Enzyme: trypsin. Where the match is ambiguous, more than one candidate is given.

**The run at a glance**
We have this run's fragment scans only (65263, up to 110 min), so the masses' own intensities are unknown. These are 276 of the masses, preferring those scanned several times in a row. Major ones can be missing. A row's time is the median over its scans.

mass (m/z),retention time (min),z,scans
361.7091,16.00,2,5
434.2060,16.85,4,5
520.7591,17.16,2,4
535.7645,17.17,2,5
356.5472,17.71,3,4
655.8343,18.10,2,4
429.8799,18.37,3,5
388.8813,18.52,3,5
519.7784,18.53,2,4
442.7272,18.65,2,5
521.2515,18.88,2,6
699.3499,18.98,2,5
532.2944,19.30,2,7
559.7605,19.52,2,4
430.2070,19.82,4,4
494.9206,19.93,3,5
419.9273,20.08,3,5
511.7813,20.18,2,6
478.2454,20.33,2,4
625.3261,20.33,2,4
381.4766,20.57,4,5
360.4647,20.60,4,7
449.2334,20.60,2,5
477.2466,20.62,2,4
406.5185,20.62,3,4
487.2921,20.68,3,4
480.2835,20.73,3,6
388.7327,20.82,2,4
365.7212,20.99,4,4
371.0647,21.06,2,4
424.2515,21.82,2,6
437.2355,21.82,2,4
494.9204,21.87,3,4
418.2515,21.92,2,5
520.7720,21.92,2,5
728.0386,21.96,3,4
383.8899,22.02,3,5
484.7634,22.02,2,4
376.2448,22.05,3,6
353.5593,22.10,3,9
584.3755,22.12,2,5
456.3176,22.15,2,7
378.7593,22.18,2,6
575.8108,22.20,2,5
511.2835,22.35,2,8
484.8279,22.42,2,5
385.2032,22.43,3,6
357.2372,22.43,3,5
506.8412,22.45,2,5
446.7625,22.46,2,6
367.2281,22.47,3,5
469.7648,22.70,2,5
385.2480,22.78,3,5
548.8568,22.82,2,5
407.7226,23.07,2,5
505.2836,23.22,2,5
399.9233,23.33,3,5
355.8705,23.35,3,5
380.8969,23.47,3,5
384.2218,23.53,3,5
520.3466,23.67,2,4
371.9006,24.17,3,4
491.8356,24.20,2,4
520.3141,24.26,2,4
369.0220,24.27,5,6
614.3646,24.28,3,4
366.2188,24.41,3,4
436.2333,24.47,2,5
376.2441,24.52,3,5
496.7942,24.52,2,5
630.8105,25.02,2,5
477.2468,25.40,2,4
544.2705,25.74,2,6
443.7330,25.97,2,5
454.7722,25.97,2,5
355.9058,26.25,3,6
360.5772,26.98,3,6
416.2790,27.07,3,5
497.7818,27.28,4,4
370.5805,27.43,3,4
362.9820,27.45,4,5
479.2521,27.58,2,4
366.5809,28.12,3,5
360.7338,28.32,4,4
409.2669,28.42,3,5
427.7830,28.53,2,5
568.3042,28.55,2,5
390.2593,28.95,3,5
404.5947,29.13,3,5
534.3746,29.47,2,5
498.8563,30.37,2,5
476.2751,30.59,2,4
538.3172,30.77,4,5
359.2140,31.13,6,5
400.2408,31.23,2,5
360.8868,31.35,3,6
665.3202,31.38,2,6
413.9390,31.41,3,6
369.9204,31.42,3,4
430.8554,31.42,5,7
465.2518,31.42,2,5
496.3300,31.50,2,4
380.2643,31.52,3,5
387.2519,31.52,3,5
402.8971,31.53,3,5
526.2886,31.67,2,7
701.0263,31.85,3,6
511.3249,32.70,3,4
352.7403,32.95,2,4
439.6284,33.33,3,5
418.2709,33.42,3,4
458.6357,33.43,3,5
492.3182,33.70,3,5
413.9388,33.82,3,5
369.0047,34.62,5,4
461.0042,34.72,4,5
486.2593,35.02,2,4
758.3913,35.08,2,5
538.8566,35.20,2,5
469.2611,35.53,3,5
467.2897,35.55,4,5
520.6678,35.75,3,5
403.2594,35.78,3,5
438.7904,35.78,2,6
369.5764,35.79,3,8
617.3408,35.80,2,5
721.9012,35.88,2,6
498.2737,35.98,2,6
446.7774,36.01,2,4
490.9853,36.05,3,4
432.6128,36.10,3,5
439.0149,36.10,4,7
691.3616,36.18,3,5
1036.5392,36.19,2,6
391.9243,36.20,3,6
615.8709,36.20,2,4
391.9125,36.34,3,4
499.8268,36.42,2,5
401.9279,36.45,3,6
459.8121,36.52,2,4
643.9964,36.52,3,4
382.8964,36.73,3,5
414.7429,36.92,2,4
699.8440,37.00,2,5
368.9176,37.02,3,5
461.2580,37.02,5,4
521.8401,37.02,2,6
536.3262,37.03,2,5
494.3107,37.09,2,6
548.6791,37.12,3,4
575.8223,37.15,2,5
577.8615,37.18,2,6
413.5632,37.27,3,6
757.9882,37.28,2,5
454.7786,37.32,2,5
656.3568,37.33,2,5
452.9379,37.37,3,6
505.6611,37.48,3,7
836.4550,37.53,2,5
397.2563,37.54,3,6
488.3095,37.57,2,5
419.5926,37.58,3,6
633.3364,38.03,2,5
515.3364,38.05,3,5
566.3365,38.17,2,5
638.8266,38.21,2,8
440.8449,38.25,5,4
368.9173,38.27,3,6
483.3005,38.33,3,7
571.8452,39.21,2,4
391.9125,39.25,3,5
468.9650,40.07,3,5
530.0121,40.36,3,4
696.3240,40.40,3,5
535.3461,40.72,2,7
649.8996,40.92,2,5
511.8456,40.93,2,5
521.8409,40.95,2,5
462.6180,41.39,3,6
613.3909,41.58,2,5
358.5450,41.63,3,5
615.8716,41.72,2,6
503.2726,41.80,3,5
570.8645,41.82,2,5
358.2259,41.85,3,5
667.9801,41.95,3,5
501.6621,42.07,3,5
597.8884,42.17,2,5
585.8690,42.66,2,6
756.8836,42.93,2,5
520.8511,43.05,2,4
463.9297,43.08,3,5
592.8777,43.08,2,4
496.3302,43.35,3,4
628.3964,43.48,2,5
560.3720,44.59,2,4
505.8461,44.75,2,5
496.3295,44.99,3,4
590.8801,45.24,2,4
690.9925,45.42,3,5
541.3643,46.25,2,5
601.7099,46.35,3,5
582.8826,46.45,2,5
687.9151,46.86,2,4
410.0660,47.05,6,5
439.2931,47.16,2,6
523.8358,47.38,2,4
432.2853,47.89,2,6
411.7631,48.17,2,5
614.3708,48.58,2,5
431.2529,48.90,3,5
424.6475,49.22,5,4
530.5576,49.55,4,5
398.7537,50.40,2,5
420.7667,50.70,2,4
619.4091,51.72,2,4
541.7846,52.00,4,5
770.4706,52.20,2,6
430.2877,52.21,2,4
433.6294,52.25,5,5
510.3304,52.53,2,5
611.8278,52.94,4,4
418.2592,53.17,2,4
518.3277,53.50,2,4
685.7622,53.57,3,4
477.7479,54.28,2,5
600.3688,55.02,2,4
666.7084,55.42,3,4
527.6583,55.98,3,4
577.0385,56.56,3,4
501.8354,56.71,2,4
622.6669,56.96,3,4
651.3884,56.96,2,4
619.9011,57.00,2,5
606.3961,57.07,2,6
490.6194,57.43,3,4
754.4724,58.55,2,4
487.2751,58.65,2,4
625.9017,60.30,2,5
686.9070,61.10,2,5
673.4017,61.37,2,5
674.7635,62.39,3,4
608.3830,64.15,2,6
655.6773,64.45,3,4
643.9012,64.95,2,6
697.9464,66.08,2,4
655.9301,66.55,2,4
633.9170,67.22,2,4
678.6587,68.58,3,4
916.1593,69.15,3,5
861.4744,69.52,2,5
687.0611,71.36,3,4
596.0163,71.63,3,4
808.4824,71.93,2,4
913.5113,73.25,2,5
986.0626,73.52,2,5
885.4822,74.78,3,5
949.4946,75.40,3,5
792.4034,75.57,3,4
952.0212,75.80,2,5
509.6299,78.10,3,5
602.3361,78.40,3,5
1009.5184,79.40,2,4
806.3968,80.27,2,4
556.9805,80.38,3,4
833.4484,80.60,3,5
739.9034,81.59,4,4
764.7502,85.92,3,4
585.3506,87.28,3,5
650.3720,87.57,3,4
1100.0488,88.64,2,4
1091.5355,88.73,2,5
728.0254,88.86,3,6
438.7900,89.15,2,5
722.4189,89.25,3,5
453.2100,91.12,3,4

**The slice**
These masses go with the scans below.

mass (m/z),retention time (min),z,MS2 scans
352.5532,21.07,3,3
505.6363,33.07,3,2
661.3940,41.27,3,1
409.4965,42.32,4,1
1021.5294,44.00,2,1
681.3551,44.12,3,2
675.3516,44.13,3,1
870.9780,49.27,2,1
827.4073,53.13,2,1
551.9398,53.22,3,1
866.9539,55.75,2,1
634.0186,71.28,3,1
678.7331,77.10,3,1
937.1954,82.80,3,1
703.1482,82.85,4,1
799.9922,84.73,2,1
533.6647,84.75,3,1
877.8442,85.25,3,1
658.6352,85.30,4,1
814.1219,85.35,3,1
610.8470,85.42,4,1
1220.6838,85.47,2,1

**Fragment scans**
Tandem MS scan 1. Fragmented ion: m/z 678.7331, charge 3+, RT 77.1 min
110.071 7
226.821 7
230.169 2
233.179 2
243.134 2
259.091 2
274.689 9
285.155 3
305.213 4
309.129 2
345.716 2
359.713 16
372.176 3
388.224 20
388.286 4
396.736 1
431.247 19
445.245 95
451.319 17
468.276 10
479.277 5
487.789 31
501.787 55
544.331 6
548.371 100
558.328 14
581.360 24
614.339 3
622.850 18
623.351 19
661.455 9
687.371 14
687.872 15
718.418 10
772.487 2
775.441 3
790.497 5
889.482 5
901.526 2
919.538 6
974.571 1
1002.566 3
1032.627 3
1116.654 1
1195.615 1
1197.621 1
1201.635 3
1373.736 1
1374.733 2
Ranking:
- [TMTpro]-YLHGNLLEELPK[TMTpro] (confidence 99%)
Explained peaks:
y1 +K[TMTpro] 451.319
y2 +P 548.371
y2(2+) 274.689
y3 +L 661.455
y4 +E 790.497
y5 +E 919.538
y6 +L 1032.627
b1 +[TMTpro]-Y 468.276
b2 +L 581.360
b3 +H 718.418
b3(2+) 359.713
b4 +G 775.441
b4(2+) 388.224
b5 +N 889.482
b5(2+) 445.245
b6 +L 1002.566
b6(2+) 501.787
b7(2+) +L 558.328
b8(2+) +E 622.850
b9 +E 1373.736
b9(2+) 687.371
y4-H2O 772.487
y5-H2O 901.526
b8-NH3(2+) 614.339
a6 974.571
int. LE 243.134
int. EE 259.091
int. GNL 285.155
int. HGN 309.129
int. LEE 372.176
imm(H) 110.071
cleaved tag 305.213
b8(2+) iso1 623.351
b9(2+) iso1 687.872
b9 iso1 1374.733

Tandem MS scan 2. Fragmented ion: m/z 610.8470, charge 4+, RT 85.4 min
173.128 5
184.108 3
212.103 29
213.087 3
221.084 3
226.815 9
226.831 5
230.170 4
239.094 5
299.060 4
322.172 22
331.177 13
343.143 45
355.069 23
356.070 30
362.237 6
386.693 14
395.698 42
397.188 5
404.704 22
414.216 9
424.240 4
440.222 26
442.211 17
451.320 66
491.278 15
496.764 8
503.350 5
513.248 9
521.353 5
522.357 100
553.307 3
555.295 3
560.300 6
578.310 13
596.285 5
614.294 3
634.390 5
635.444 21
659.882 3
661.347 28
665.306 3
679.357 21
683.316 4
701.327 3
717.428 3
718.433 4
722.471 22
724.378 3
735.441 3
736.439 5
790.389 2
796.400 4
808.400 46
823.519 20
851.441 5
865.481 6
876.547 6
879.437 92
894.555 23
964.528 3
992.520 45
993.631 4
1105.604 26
Ranking:
- [TMTpro]-GESTEALLPNMVATSLAK[TMTpro] (confidence 99%)
Explained peaks:
y1 +K[TMTpro] 451.320
y2 +A 522.357
y3 +L 635.444
y4 +S 722.471
y5 +T 823.519
y6 +A 894.555
y7 +V 993.631
b1 +[TMTpro]-G 362.237
b2 +E 491.278
b3 +S 578.310
b4 +T 679.357
b5 +E 808.400
b6 +A 879.437
b7 +L 992.520
b8 +L 1105.604
y6-H2O 876.547
b3-H2O 560.300
b4-H2O 661.347
b5-H2O 790.389
a6 851.441
a7 964.528
int. PN-CO 184.108
int. PN 212.103
int. PNM 343.143
int. PNMV 442.211
int. PNMVA 513.248
int. PNMVAT 614.294

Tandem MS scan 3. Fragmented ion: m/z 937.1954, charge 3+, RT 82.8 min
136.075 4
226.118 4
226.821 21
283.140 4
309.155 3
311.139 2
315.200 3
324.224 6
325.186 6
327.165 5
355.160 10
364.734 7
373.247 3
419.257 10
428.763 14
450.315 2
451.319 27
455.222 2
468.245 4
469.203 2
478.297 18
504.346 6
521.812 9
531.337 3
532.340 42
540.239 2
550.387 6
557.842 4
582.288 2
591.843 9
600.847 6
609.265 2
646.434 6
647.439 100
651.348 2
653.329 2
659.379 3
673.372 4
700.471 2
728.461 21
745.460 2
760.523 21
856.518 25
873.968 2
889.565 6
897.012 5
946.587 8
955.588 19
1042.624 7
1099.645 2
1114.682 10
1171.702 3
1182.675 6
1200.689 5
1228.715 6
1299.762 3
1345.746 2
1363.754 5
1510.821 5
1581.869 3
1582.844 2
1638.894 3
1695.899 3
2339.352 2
Ranking:
- [TMTpro]-NIPVQVSGTYFAGGPAGELPVK[TMTpro] (confidence 99%)
Explained peaks:
y1 +K[TMTpro] 451.319
y2 +V 550.387
y3 +P 647.439
y3(2+) 324.224
y4 +L 760.523
y5 +E 889.565
y6 +G 946.587
y8 +PA 1114.682
y8(2+) 557.842
y9 +G 1171.702
y10 +G 1228.715
y11 +A 1299.762
b1 +[TMTpro]-N 419.257
b2 +I 532.340
b4 +PV 728.461
b5 +Q 856.518
b6 +V 955.588
b7 +S 1042.624
b8 +G 1099.645
b9 +T 1200.689
b10 +Y 1363.754
b11 +F 1510.821
b12 +A 1581.869
b14 +GG 1695.899
b9-H2O 1182.675
b10-H2O 1345.746
a2 504.346
a4 700.471
int. GPA 226.118
int. AGGP 283.140
int. YF 311.139
int. PVQ 325.186
int. PAGE 355.160
int. PAGEL 468.245
imm(Y) 136.075

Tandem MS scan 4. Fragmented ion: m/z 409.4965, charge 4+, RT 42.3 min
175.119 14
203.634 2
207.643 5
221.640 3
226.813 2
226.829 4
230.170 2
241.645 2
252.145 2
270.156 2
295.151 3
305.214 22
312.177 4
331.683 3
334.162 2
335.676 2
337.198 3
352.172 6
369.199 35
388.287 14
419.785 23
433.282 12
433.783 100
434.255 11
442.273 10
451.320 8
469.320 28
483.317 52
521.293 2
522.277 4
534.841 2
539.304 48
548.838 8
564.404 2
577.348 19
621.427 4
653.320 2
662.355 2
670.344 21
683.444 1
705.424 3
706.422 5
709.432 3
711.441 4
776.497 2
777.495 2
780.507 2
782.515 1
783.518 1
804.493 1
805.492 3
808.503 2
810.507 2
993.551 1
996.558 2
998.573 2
Ranking:
- [TMTpro]-EK[TMTpro]VMGIGHR (confidence 99%)
Explained peaks:
y1 +R 175.119
y2 +H 312.177
y3 +G 369.199
y4(2+) +I 241.645
y5 +G 539.304
y5(2+) 270.156
y6 +M 670.344
y6(2+) 335.676
b1 +[TMTpro]-E 434.255
b2(2+) +K[TMTpro] 433.783
b3(2+) +V 483.317
b4(2+) +M 548.838
b5(2+) +G 577.348
y2-NH3 295.151
y3-NH3 352.172
y5-NH3 522.277
y6-NH3 653.320
cleaved tag 305.214

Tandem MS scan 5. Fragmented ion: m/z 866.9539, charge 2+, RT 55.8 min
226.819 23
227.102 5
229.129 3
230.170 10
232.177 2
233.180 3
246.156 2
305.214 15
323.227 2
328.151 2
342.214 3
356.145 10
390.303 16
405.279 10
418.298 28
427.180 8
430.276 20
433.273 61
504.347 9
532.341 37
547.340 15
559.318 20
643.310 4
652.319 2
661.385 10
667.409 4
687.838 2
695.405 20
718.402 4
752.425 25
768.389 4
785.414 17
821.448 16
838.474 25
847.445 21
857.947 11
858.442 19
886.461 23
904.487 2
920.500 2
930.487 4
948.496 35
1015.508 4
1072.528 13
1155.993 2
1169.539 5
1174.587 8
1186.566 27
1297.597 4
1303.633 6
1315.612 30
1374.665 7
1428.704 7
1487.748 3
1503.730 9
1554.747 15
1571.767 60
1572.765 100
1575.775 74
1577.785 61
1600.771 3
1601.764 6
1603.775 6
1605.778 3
Ranking:
- [TMTpro]-IENGETPEEALAR (confidence 99%)
Explained peaks:
y2 +AR 246.156
y4 +AL 430.276
y5 +E 559.318
y7 +PE 785.414
y8 +T 886.461
y9 +E 1015.508
y10 +G 1072.528
y11 +N 1186.566
y12 +E 1315.612
b1 +[TMTpro]-I 418.298
b2 +E 547.340
b3 +N 661.385
b4 +G 718.402
b5 +E 847.445
b6 +T 948.496
b8 +PE 1174.587
b9 +E 1303.633
b10 +A 1374.665
b11 +L 1487.748
y2-NH3 229.129
y3-NH3 342.214
y7-NH3 768.389
y11-NH3 1169.539
y12-H2O 1297.597
b6-H2O 930.487
a1 390.303
a6 920.500
precursor-H2O(2+) 857.947
precursor-NH3(2+) 858.442
int. ETP 328.151
int. PEE 356.145
int. PEEA 427.180
cleaved tag 305.214

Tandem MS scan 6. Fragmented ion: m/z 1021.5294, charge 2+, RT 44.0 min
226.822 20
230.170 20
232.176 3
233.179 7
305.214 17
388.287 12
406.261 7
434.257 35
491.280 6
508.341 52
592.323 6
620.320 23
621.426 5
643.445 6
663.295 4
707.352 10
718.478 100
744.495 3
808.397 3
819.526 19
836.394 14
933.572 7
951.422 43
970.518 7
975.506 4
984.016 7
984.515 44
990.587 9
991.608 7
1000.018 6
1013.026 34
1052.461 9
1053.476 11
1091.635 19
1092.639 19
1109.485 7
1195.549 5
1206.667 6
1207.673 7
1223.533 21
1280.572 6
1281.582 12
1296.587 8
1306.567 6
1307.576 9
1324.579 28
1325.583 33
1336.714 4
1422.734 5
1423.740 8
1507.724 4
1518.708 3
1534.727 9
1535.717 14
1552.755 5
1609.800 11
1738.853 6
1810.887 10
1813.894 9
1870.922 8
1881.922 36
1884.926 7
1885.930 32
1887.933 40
Ranking:
- [TMTpro]-EGESEDTGNTPIK[TMTpro]G (confidence 99%)
Explained peaks:
y2 +K[TMTpro]G 508.341
y3 +I 621.426
y4 +P 718.478
y5 +T 819.526
y6 +N 933.572
y7 +G 990.587
y8 +T 1091.635
y9 +D 1206.667
y11 +SE 1422.734
b1 +[TMTpro]-E 434.257
b2 +G 491.280
b3 +E 620.320
b4 +S 707.352
b5 +E 836.394
b6 +D 951.422
b7 +T 1052.461
b8 +G 1109.485
b9 +N 1223.533
b10 +T 1324.579
b12 +PI 1534.727
b13(2+) +K[TMTpro] 984.016
b10-H2O 1306.567
b13-NH3(2+) 975.506
a1 406.261
a3 592.323
a5 808.397
a10 1296.587
int. PIK[TMTpro] 643.445
int. TPIK[TMTpro] 744.495
cleaved tag 305.214
y8 iso1 1092.639
y9 iso1 1207.673
b10 iso1 1325.583
y11 iso1 1423.740

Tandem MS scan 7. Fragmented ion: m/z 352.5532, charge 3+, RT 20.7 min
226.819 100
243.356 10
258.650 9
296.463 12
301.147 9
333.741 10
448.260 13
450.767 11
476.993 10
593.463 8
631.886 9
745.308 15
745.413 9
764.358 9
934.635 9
Ranking: not identified

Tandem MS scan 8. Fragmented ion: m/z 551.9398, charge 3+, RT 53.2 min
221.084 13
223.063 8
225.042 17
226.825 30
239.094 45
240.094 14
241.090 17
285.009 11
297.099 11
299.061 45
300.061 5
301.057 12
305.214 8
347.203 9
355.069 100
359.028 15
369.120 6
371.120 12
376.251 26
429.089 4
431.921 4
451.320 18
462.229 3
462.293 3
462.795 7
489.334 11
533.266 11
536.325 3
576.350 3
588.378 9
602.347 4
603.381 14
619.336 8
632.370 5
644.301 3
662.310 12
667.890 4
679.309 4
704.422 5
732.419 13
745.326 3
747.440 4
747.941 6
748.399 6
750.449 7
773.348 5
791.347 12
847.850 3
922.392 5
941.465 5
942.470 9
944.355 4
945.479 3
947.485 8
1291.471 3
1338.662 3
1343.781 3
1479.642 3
Ranking:
- [TMTpro]-ALNEMEEADTAR (confidence 99%)
Explained peaks:
y3 +TAR 347.203
y4 +D 462.229
y5 +A 533.266
y6 +E 662.310
y7 +E 791.347
y8 +M 922.392
b1 +[TMTpro]-A 376.251
b2 +L 489.334
b3 +N 603.381
b4 +E 732.419
y6-H2O 644.301
y7-H2O 773.348
a4 704.422
cleaved tag 305.214

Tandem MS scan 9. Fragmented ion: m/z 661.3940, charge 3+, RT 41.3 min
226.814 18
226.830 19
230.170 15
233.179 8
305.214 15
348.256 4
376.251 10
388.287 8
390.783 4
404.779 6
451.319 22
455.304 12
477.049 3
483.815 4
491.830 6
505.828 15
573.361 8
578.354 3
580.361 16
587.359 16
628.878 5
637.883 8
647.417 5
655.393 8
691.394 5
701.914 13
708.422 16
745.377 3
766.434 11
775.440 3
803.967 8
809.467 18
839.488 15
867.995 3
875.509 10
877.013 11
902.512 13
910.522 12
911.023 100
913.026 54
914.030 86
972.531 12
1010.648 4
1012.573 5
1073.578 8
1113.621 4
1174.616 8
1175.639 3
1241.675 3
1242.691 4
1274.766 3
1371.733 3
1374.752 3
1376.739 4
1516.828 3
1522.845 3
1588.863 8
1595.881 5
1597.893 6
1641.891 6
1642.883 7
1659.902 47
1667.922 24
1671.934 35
Ranking:
- [TMTpro]-AK[TMTpro]TTYTQEK[TMTpro] (confidence 99%)
Explained peaks:
y1 +K[TMTpro] 451.319
y2 +E 580.361
y3 +Q 708.422
y4 +T 809.467
y5 +Y 972.531
y6 +T 1073.578
y7 +T 1174.616
y8(2+) +K[TMTpro] 803.967
b1 +[TMTpro]-A 376.251
b2(2+) +K[TMTpro] 404.779
b3(2+) +T 455.304
b4 +T 1010.648
b4(2+) 505.828
b5(2+) +Y 587.359
b6 +T 1274.766
b6(2+) 637.883
b7(2+) +Q 701.914
b8(2+) +E 766.434
y3-NH3 691.394
b5-H2O(2+) 578.354
b6-H2O(2+) 628.878
a1 348.256
precursor-H2O(3+) 655.393
cleaved tag 305.214

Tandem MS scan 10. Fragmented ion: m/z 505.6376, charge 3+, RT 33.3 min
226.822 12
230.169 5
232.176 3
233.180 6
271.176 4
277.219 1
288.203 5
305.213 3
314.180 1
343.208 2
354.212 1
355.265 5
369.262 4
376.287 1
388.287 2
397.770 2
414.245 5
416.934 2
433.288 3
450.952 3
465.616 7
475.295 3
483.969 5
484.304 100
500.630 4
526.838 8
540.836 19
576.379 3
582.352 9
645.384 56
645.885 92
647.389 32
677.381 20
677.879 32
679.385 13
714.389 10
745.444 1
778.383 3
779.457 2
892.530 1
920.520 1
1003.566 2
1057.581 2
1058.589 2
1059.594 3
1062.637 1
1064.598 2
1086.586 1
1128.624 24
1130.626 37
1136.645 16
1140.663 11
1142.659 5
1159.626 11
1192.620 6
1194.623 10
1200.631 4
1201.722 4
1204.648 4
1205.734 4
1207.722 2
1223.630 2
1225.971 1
Ranking:
- [TMTpro]-K[TMTpro]GASGAM[Oxidation]IR (confidence 90%)
Explained peaks:
y2 +IR 288.203
y8 778.383
b1(2+) +[TMTpro]-K[TMTpro] 369.262
b2(2+) +G 397.770
b3(2+) +A 433.288
b6(2+) +SGA 540.836
y2-NH3 271.176
y8-CH4SO 714.389
b6-H2O 1062.637
precursor-CH4SO(3+) 484.304
cleaved tag 305.213

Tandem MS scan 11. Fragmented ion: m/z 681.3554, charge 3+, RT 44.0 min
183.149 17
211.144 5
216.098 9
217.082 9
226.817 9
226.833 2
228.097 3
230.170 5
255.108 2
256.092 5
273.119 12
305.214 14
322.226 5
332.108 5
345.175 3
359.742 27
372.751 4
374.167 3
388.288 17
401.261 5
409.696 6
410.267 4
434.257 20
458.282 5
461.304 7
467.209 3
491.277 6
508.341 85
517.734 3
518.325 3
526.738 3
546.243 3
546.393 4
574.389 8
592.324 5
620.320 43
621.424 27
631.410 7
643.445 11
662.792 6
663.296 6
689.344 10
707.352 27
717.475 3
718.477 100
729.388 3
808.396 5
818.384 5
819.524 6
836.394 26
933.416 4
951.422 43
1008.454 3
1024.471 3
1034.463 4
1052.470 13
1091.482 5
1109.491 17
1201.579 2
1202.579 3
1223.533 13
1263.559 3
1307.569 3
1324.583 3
The same neutral mass as scan 6, in a different charge state and at about the same time. Shared peaks include scan 6's b7, b8, b9, b10, y2, y3, y4 and y5.
Ranking:
- [TMTpro]-EGESEDTGNTPIK[TMTpro]G (confidence 99%)
Explained peaks:
y2 +K[TMTpro]G 508.341
y3 +I 621.424
y4 +P 718.477
y4(2+) 359.742
y5 +T 819.524
y5(2+) 410.267
b1 +[TMTpro]-E 434.257
b2 +G 491.277
b3 +E 620.320
b4 +S 707.352
b5 +E 836.394
b6 +D 951.422
b7 +T 1052.470
b8 +G 1109.491
b9 +N 1223.533
b10 +T 1324.583
y5-H2O(2+) 401.261
y6-H2O(2+) 458.282
b4-H2O 689.344
b5-H2O 818.384
b6-H2O 933.416
b7-H2O 1034.463
b8-H2O 1091.482
a3 592.324
a5 808.396
a7 1024.471
int. PI-CO 183.149
int. PI 211.144
int. NT 216.098
int. ES 217.082
int. TGN-H2O 255.108
int. TGN 273.119
int. SED 332.108
int. TGNT 374.167
int. IK[TMTpro] 546.393
int. PIK[TMTpro] 643.445
cleaved tag 305.214

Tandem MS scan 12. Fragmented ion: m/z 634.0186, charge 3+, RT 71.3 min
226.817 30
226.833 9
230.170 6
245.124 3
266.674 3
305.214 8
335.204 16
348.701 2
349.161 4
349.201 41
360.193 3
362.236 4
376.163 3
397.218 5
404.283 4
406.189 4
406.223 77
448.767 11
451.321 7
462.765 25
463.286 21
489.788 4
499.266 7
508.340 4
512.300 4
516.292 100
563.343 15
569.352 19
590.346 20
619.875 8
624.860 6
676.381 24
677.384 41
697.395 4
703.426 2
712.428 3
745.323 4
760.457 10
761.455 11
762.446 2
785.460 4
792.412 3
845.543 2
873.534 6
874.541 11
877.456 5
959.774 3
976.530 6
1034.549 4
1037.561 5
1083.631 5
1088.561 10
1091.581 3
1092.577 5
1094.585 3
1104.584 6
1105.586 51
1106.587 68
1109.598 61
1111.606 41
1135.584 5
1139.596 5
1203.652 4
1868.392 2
Ranking:
- [TMTpro]-GTPHNIVFVDPPFR (confidence 99%)
Explained peaks:
y4 516.292
y7 +FVD 877.456
y8 +V 976.530
y10 +NI 1203.652
b1 +[TMTpro]-G 362.236
b2 +T 463.286
b4 +PH 697.395
b4(2+) 349.201
b5(2+) +N 406.223
b6(2+) +I 462.765
b7(2+) +V 512.300
y4-NH3 499.266
b5-H2O(2+) 397.218
int. PHN 349.161
cleaved tag 305.214
Looks chimeric with: [TMTpro]-GIDLGLMSR, charge 2, m/z 633.36; its peaks: b3 590.346, y6 676.381, b5 760.457, b6 873.534

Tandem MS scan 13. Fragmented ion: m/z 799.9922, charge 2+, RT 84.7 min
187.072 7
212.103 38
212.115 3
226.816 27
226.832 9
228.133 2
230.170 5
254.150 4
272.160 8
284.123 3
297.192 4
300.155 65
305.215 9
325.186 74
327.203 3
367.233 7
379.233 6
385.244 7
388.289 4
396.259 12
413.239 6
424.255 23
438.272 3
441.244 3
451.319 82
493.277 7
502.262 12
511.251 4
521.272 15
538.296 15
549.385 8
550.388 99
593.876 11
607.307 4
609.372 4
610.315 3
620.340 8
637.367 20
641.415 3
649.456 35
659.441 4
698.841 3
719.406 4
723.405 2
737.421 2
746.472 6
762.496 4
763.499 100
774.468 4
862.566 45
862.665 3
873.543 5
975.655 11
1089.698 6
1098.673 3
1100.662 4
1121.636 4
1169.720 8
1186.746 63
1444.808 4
Ranking:
- ADLIPNLVNVVK[TMTpro] (confidence 99%)
Explained peaks:
y1 +K[TMTpro] 451.319
y2 +V 550.388
y3 +V 649.456
y4 +N 763.499
y5 +V 862.566
y6 +L 975.655
y7 +N 1089.698
y8 +P 1186.746
y8(2+) 593.876
b2 +AD 187.072
b3 +L 300.155
b4 +I 413.239
b7 +PNL 737.421
y4-NH3 746.472
y8-NH3 1169.720
b6-NH3 607.307
b7-H2O 719.406
a3 272.160
a4 385.244
int. PN 212.103
int. NL 228.133
int. IPN 325.186
int. NLV 327.203
int. PNLV 424.255
int. LIPN 438.272
int. NLVN 441.244
int. PNLVN 538.296
int. PNLVNV 637.367
cleaved tag 305.215

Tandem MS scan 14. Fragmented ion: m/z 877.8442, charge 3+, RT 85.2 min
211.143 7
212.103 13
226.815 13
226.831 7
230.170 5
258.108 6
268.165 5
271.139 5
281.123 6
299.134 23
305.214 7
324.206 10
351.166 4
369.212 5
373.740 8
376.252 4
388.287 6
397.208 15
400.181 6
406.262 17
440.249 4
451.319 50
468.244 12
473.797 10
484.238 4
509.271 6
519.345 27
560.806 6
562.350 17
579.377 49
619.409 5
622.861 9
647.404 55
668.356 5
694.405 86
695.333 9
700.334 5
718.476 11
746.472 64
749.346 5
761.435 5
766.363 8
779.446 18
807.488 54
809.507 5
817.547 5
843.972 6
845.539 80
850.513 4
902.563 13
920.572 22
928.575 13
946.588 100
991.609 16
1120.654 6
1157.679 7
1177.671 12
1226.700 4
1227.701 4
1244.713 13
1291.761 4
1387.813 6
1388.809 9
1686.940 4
Ranking:
- [TMTpro]-TIQVVTPNSPLGEALLDQK[TMTpro] (confidence 99%)
Explained peaks:
y1 +K[TMTpro] 451.319
y2 +Q 579.377
y3 +D 694.405
y4 +L 807.488
y5 +L 920.572
y6 +A 991.609
y7 +E 1120.654
y8 +G 1177.671
y10 +PL 1387.813
b1 +[TMTpro]-T 406.262
b2 +I 519.345
b3 +Q 647.404
b4 +V 746.472
b5 +V 845.539
b6 +T 946.588
b8 +PN 1157.679
b9 +S 1244.713
y2-NH3 562.350
y5-H2O 902.563
b6-H2O 928.575
b9-H2O 1226.700
a3 619.409
a4 718.476
a5 817.547
int. PL 211.143
int. PN 212.103
int. GEA 258.108
int. PLG 268.165
int. PNS-H2O 281.123
int. PNS 299.134
int. PLGE 397.208
int. TPNS 400.181
int. PLGEA 468.244
int. PNSPL 509.271
cleaved tag 305.214
b9-H2O iso1 1227.701
y10 iso1 1388.809

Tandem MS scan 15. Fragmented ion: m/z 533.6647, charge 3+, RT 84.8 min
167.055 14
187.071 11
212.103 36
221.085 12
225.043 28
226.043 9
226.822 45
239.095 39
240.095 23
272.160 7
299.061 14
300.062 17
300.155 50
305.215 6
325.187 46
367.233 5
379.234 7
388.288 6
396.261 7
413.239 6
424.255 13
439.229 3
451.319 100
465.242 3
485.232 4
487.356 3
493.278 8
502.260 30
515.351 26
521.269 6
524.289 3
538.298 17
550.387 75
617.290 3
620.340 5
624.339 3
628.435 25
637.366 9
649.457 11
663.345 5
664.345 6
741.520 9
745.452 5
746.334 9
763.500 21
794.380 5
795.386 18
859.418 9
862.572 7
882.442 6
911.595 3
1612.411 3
Same neutral mass as scan 13, in a different charge state and at about the same time. The peaks in common include scan 13's b2, b3, b4, y1, y2, y3, y4 and y5.
Ranking:
- ADLIPNLVNVVK[TMTpro] (confidence 99%)
Explained peaks:
y1 +K[TMTpro] 451.319
y2 +V 550.387
y3 +V 649.457
y4 +N 763.500
y5 +V 862.572
b2 +AD 187.071
b3 +L 300.155
b4 +I 413.239
b6 +PN 624.339
a3 272.160
int. IPN 325.187
int. PNLV 424.255
int. PNLVN 538.298
int. PNLVNV 637.366
cleaved tag 305.215

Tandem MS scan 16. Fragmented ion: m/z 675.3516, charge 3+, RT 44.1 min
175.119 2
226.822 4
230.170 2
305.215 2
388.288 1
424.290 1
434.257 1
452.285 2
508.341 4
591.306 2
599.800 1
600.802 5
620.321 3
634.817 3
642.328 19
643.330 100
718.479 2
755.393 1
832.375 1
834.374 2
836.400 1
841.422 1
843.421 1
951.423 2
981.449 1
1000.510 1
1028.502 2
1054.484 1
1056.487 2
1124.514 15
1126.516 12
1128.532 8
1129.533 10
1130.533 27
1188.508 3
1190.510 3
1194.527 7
Ranking:
- [TMTpro]-EGESEDT[Dehydrated]GNTPIK[TMTpro]G (confidence 20%)
- [TMTpro]-EGESEDTGNT[Dehydrated]PIK[TMTpro]G (confidence 20%)
Positional isomers that this scan does not fully resolve.
Explained peaks under the best match:
y2 +K[TMTpro]G 508.341
y4 +PI 718.479
b1 +[TMTpro]-E 434.257
b3 +GE 620.321
b5 +SE 836.400
b6 +D 951.423
b9-NH3 1188.508
cleaved tag 305.215

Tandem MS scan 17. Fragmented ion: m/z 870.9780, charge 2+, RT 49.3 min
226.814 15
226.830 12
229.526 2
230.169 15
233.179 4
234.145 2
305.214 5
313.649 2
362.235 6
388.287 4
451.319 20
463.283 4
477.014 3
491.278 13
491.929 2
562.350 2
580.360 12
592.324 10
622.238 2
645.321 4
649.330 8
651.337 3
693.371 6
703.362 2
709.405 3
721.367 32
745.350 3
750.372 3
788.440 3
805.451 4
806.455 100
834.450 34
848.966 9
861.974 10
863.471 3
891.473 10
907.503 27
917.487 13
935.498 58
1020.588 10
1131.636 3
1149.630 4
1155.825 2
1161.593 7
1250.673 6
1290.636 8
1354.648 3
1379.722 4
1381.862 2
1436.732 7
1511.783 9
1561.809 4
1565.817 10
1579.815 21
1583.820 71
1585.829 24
Ranking:
- [TMTpro]-GETQ[Deamidated]LTPEEK[TMTpro] (confidence 99%)
Explained peaks:
y1 +K[TMTpro] 451.319
y2 +E 580.360
y3 +E 709.405
y4 +P 806.455
y5 +T 907.503
y6 +L 1020.588
y7 +Q[Deamidated] 1149.630
y8 +T 1250.673
y9 +E 1379.722
b1 +[TMTpro]-G 362.235
b2 +E 491.278
b3 +T 592.324
b4 +Q[Deamidated] 721.367
b5 +L 834.450
b6 +T 935.498
b8 +PE 1161.593
b9 +E 1290.636
y2-H2O 562.350
y4-H2O 788.440
b4-H2O 703.362
b6-H2O 917.487
a2 463.283
a4 693.371
precursor-H2O(2+) 861.974
cleaved tag 305.214

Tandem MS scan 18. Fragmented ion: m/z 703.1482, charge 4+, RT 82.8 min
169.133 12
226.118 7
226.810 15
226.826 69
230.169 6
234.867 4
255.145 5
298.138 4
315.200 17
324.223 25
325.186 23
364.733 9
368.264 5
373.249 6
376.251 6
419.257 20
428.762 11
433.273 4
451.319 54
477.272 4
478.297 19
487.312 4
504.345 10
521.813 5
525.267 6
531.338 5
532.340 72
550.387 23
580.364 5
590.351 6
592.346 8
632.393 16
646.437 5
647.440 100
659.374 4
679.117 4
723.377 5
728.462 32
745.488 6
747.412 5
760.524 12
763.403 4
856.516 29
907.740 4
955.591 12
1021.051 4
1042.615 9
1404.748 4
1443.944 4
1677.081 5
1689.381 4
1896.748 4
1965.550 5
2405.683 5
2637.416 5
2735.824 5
The same neutral mass as scan 3, in a different charge state and at about the same time. Recurring here: scan 3's b5, b6, b7, y1, y2, y3, y3(2+) and y4.
Ranking:
- [TMTpro]-NIPVQVSGTYFAGGPAGELPVK[TMTpro] (confidence 90%)
Explained peaks:
y1 +K[TMTpro] 451.319
y2 +V 550.387
y3 +P 647.440
y3(2+) 324.223
y4 +L 760.524
b1 +[TMTpro]-N 419.257
b2 +I 532.340
b4 +PV 728.462
b5 +Q 856.516
b6 +V 955.591
b7 +S 1042.615
a2 504.345
int. GPA 226.118
int. PVQ 325.186

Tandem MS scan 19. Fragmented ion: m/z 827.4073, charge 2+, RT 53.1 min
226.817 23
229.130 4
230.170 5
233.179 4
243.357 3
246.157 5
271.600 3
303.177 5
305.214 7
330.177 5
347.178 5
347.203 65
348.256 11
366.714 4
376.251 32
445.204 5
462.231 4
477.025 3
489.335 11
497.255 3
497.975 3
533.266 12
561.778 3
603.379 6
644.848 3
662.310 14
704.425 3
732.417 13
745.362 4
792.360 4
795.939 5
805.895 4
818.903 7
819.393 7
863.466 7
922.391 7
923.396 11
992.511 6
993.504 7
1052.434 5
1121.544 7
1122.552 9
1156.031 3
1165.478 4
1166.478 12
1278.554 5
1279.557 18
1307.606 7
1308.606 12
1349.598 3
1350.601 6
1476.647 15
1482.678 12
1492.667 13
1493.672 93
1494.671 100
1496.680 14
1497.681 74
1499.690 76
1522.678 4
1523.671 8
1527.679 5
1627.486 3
The same neutral mass as scan 8, at another charge and at about the same time. Shared peaks include that scan's b2, b3, b4, y3, y4, y5, y6 and y8.
Ranking:
- [TMTpro]-ALNEMEEADTAR (confidence 99%)
Explained peaks:
y2 +AR 246.157
y3 +T 347.203
y4 +D 462.231
y5 +A 533.266
y6 +E 662.310
y8 +ME 922.391
y10 +NE 1165.478
y11 +L 1278.554
b1 +[TMTpro]-A 376.251
b2 +L 489.335
b3 +N 603.379
b4 +E 732.417
b5 +M 863.466
b6 +E 992.511
b7 +E 1121.544
b9 +AD 1307.606
y2-NH3 229.130
y3-NH3 330.177
y4-NH3 445.204
a1 348.256
a4 704.425
precursor-NH3(2+) 818.903
cleaved tag 305.214
b7 iso1 1122.552

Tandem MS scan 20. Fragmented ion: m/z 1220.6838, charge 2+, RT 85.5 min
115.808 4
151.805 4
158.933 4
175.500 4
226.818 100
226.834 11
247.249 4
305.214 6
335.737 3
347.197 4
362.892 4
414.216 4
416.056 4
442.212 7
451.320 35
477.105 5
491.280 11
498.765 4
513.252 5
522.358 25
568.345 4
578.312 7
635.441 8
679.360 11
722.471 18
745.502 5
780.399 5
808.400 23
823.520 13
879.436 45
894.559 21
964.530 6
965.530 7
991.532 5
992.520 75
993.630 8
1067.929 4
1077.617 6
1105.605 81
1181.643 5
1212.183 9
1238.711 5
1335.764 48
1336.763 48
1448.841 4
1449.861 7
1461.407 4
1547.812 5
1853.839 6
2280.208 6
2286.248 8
Same neutral mass as scan 2, at another charge and at about the same time. The peaks in common include that scan's b8, y1, y2, y3, y4, y5, y6 and y7.
Ranking:
- [TMTpro]-GESTEALLPNMVATSLAK[TMTpro] (confidence 99%)
Explained peaks:
y1 +K[TMTpro] 451.320
y2 +A 522.358
y3 +L 635.441
y4 +S 722.471
y5 +T 823.520
y6 +A 894.559
y7 +V 993.630
y9 +NM 1238.711
y10 +P 1335.764
y11 +L 1448.841
b2 +[TMTpro]-GE 491.280
b3 +S 578.312
b4 +T 679.360
b5 +E 808.400
b6 +A 879.436
b7 +L 992.520
b8 +L 1105.605
a7 964.530
a8 1077.617
precursor-NH3(2+) 1212.183
int. PNMV 442.212
int. PNMVA 513.252
cleaved tag 305.214
y10 iso1 1336.763

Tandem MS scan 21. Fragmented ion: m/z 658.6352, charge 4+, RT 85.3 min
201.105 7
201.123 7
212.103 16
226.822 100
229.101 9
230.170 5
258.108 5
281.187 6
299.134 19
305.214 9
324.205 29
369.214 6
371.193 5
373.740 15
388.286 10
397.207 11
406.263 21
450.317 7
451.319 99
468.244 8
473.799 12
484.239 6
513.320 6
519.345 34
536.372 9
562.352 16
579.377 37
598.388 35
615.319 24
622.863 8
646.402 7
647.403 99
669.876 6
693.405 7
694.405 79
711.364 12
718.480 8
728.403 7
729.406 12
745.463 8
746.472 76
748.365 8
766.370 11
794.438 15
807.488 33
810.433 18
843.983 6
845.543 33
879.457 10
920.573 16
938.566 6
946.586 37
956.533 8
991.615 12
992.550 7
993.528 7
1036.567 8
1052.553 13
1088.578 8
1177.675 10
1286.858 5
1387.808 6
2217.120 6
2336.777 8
Same neutral mass as scan 14, at another charge and at about the same time. Recurring here: that scan's y1, y2, y3, y4, y5, y6, y8 and y10.
Ranking:
- [TMTpro]-TIQVVTPNSPLGEALLDQK[TMTpro] (confidence 99%)
Explained peaks:
y1 +K[TMTpro] 451.319
y2 +Q 579.377
y3 +D 694.405
y4 +L 807.488
y5 +L 920.573
y6 +A 991.615
y8 +GE 1177.675
y10 +PL 1387.808
b1 +[TMTpro]-T 406.263
b2 +I 519.345
b3 +Q 647.403
b4 +V 746.472
b5 +V 845.543
b6 +T 946.586
y2-NH3 562.352
y11-NH3(2+) 729.406
a4 718.480
int. VT 201.123
int. PN 212.103
int. GEA 258.108
int. PNS 299.134
int. LGEA 371.193
int. PLGE 397.207
int. PLGEA 468.244
cleaved tag 305.214

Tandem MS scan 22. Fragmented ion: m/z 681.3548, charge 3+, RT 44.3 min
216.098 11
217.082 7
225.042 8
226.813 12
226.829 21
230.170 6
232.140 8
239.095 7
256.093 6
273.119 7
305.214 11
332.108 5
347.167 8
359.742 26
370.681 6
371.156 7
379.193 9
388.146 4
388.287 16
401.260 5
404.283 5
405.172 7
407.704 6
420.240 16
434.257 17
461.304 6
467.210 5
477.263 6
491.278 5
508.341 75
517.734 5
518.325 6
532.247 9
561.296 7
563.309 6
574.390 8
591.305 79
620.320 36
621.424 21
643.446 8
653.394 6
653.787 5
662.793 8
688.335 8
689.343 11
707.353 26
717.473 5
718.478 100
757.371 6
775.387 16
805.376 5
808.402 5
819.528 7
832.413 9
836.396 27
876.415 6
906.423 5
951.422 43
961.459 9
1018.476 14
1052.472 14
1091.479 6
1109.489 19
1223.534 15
The same neutral mass as scan 6, in a different charge state and at about the same time. The peaks in common include that scan's b6, b7, b8, b9, y2, y3, y4 and y5.
Ranking:
- [TMTpro]-EGESEDTGNTPIK[TMTpro]G (confidence 99%)
Explained peaks:
y2 +K[TMTpro]G 508.341
y3 +I 621.424
y4 +P 718.478
y4(2+) 359.742
y5 +T 819.528
b1 +[TMTpro]-E 434.257
b2 +G 491.278
b3 +E 620.320
b4 +S 707.353
b5 +E 836.396
b6 +D 951.422
b7 +T 1052.472
b8 +G 1109.489
b9 +N 1223.534
y5-H2O(2+) 401.260
b4-H2O 689.343
b8-H2O 1091.479
a5 808.402
int. NT 216.098
int. ES 217.082
int. TGN 273.119
int. SED 332.108
int. DTGN 388.146
int. PIK[TMTpro] 643.446
cleaved tag 305.214

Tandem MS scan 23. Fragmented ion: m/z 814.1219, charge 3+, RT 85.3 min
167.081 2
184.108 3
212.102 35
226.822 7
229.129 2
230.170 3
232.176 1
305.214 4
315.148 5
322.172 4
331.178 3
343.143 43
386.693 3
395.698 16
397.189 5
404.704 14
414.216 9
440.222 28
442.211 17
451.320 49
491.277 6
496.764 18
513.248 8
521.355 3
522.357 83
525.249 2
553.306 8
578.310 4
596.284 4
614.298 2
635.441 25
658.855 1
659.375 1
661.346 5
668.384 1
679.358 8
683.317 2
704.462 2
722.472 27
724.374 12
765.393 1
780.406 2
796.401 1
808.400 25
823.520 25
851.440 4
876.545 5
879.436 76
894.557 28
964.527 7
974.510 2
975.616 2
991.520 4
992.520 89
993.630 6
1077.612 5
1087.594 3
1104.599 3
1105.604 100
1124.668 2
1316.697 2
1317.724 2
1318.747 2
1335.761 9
The same neutral mass as scan 20, at another charge and at about the same time. Recurring here: scan 20's y1, y2, y3, y4, y5, y6, y7 and y10.
Ranking:
- [TMTpro]-GESTEALLPNMVATSLAK[TMTpro] (confidence 99%)
Explained peaks:
y1 +K[TMTpro] 451.320
y2 +A 522.357
y3 +L 635.441
y4 +S 722.472
y5 +T 823.520
y6 +A 894.557
y7 +V 993.630
y8 +M 1124.668
y10 +PN 1335.761
y10(2+) 668.384
b2 +[TMTpro]-GE 491.277
b3 +S 578.310
b4 +T 679.358
b5 +E 808.400
b6 +A 879.436
b7 +L 992.520
b8 +L 1105.604
b10 +PN 1316.697
y4-H2O 704.462
y6-H2O 876.545
y7-H2O 975.616
y10-H2O(2+) 659.375
b4-H2O 661.346
b7-H2O 974.510
b8-H2O 1087.594
a5 780.406
a6 851.440
a7 964.527
a8 1077.612
int. PN-CO 184.108
int. PN 212.102
int. PNM 343.143
int. PNMV 442.211
int. PNMVA 513.248
int. PNMVAT 614.298
cleaved tag 305.214

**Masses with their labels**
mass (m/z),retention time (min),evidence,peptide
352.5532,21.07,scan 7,not assigned
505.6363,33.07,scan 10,[TMTpro]-K[TMTpro]GASGAM[Oxidation]IR
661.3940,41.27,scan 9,[TMTpro]-AK[TMTpro]TTYTQEK[TMTpro]
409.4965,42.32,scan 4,[TMTpro]-EK[TMTpro]VMGIGHR
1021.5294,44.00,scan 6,[TMTpro]-EGESEDTGNTPIK[TMTpro]G
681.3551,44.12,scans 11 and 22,[TMTpro]-EGESEDTGNTPIK[TMTpro]G
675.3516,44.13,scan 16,[TMTpro]-EGESEDT[Dehydrated]GNTPIK[TMTpro]G (only a guess)
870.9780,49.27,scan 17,[TMTpro]-GETQ[Deamidated]LTPEEK[TMTpro]
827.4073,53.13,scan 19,[TMTpro]-ALNEMEEADTAR
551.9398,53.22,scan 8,[TMTpro]-ALNEMEEADTAR
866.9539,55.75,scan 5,[TMTpro]-IENGETPEEALAR
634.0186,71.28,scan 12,[TMTpro]-GTPHNIVFVDPPFR
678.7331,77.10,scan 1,[TMTpro]-YLHGNLLEELPK[TMTpro]
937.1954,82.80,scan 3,[TMTpro]-NIPVQVSGTYFAGGPAGELPVK[TMTpro]
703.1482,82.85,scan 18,[TMTpro]-NIPVQVSGTYFAGGPAGELPVK[TMTpro]
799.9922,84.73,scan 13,ADLIPNLVNVVK[TMTpro]
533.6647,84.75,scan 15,ADLIPNLVNVVK[TMTpro]
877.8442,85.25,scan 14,[TMTpro]-TIQVVTPNSPLGEALLDQK[TMTpro]
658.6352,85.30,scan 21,[TMTpro]-TIQVVTPNSPLGEALLDQK[TMTpro]
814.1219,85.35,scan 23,[TMTpro]-GESTEALLPNMVATSLAK[TMTpro]
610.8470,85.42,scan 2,[TMTpro]-GESTEALLPNMVATSLAK[TMTpro]
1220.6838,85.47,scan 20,[TMTpro]-GESTEALLPNMVATSLAK[TMTpro]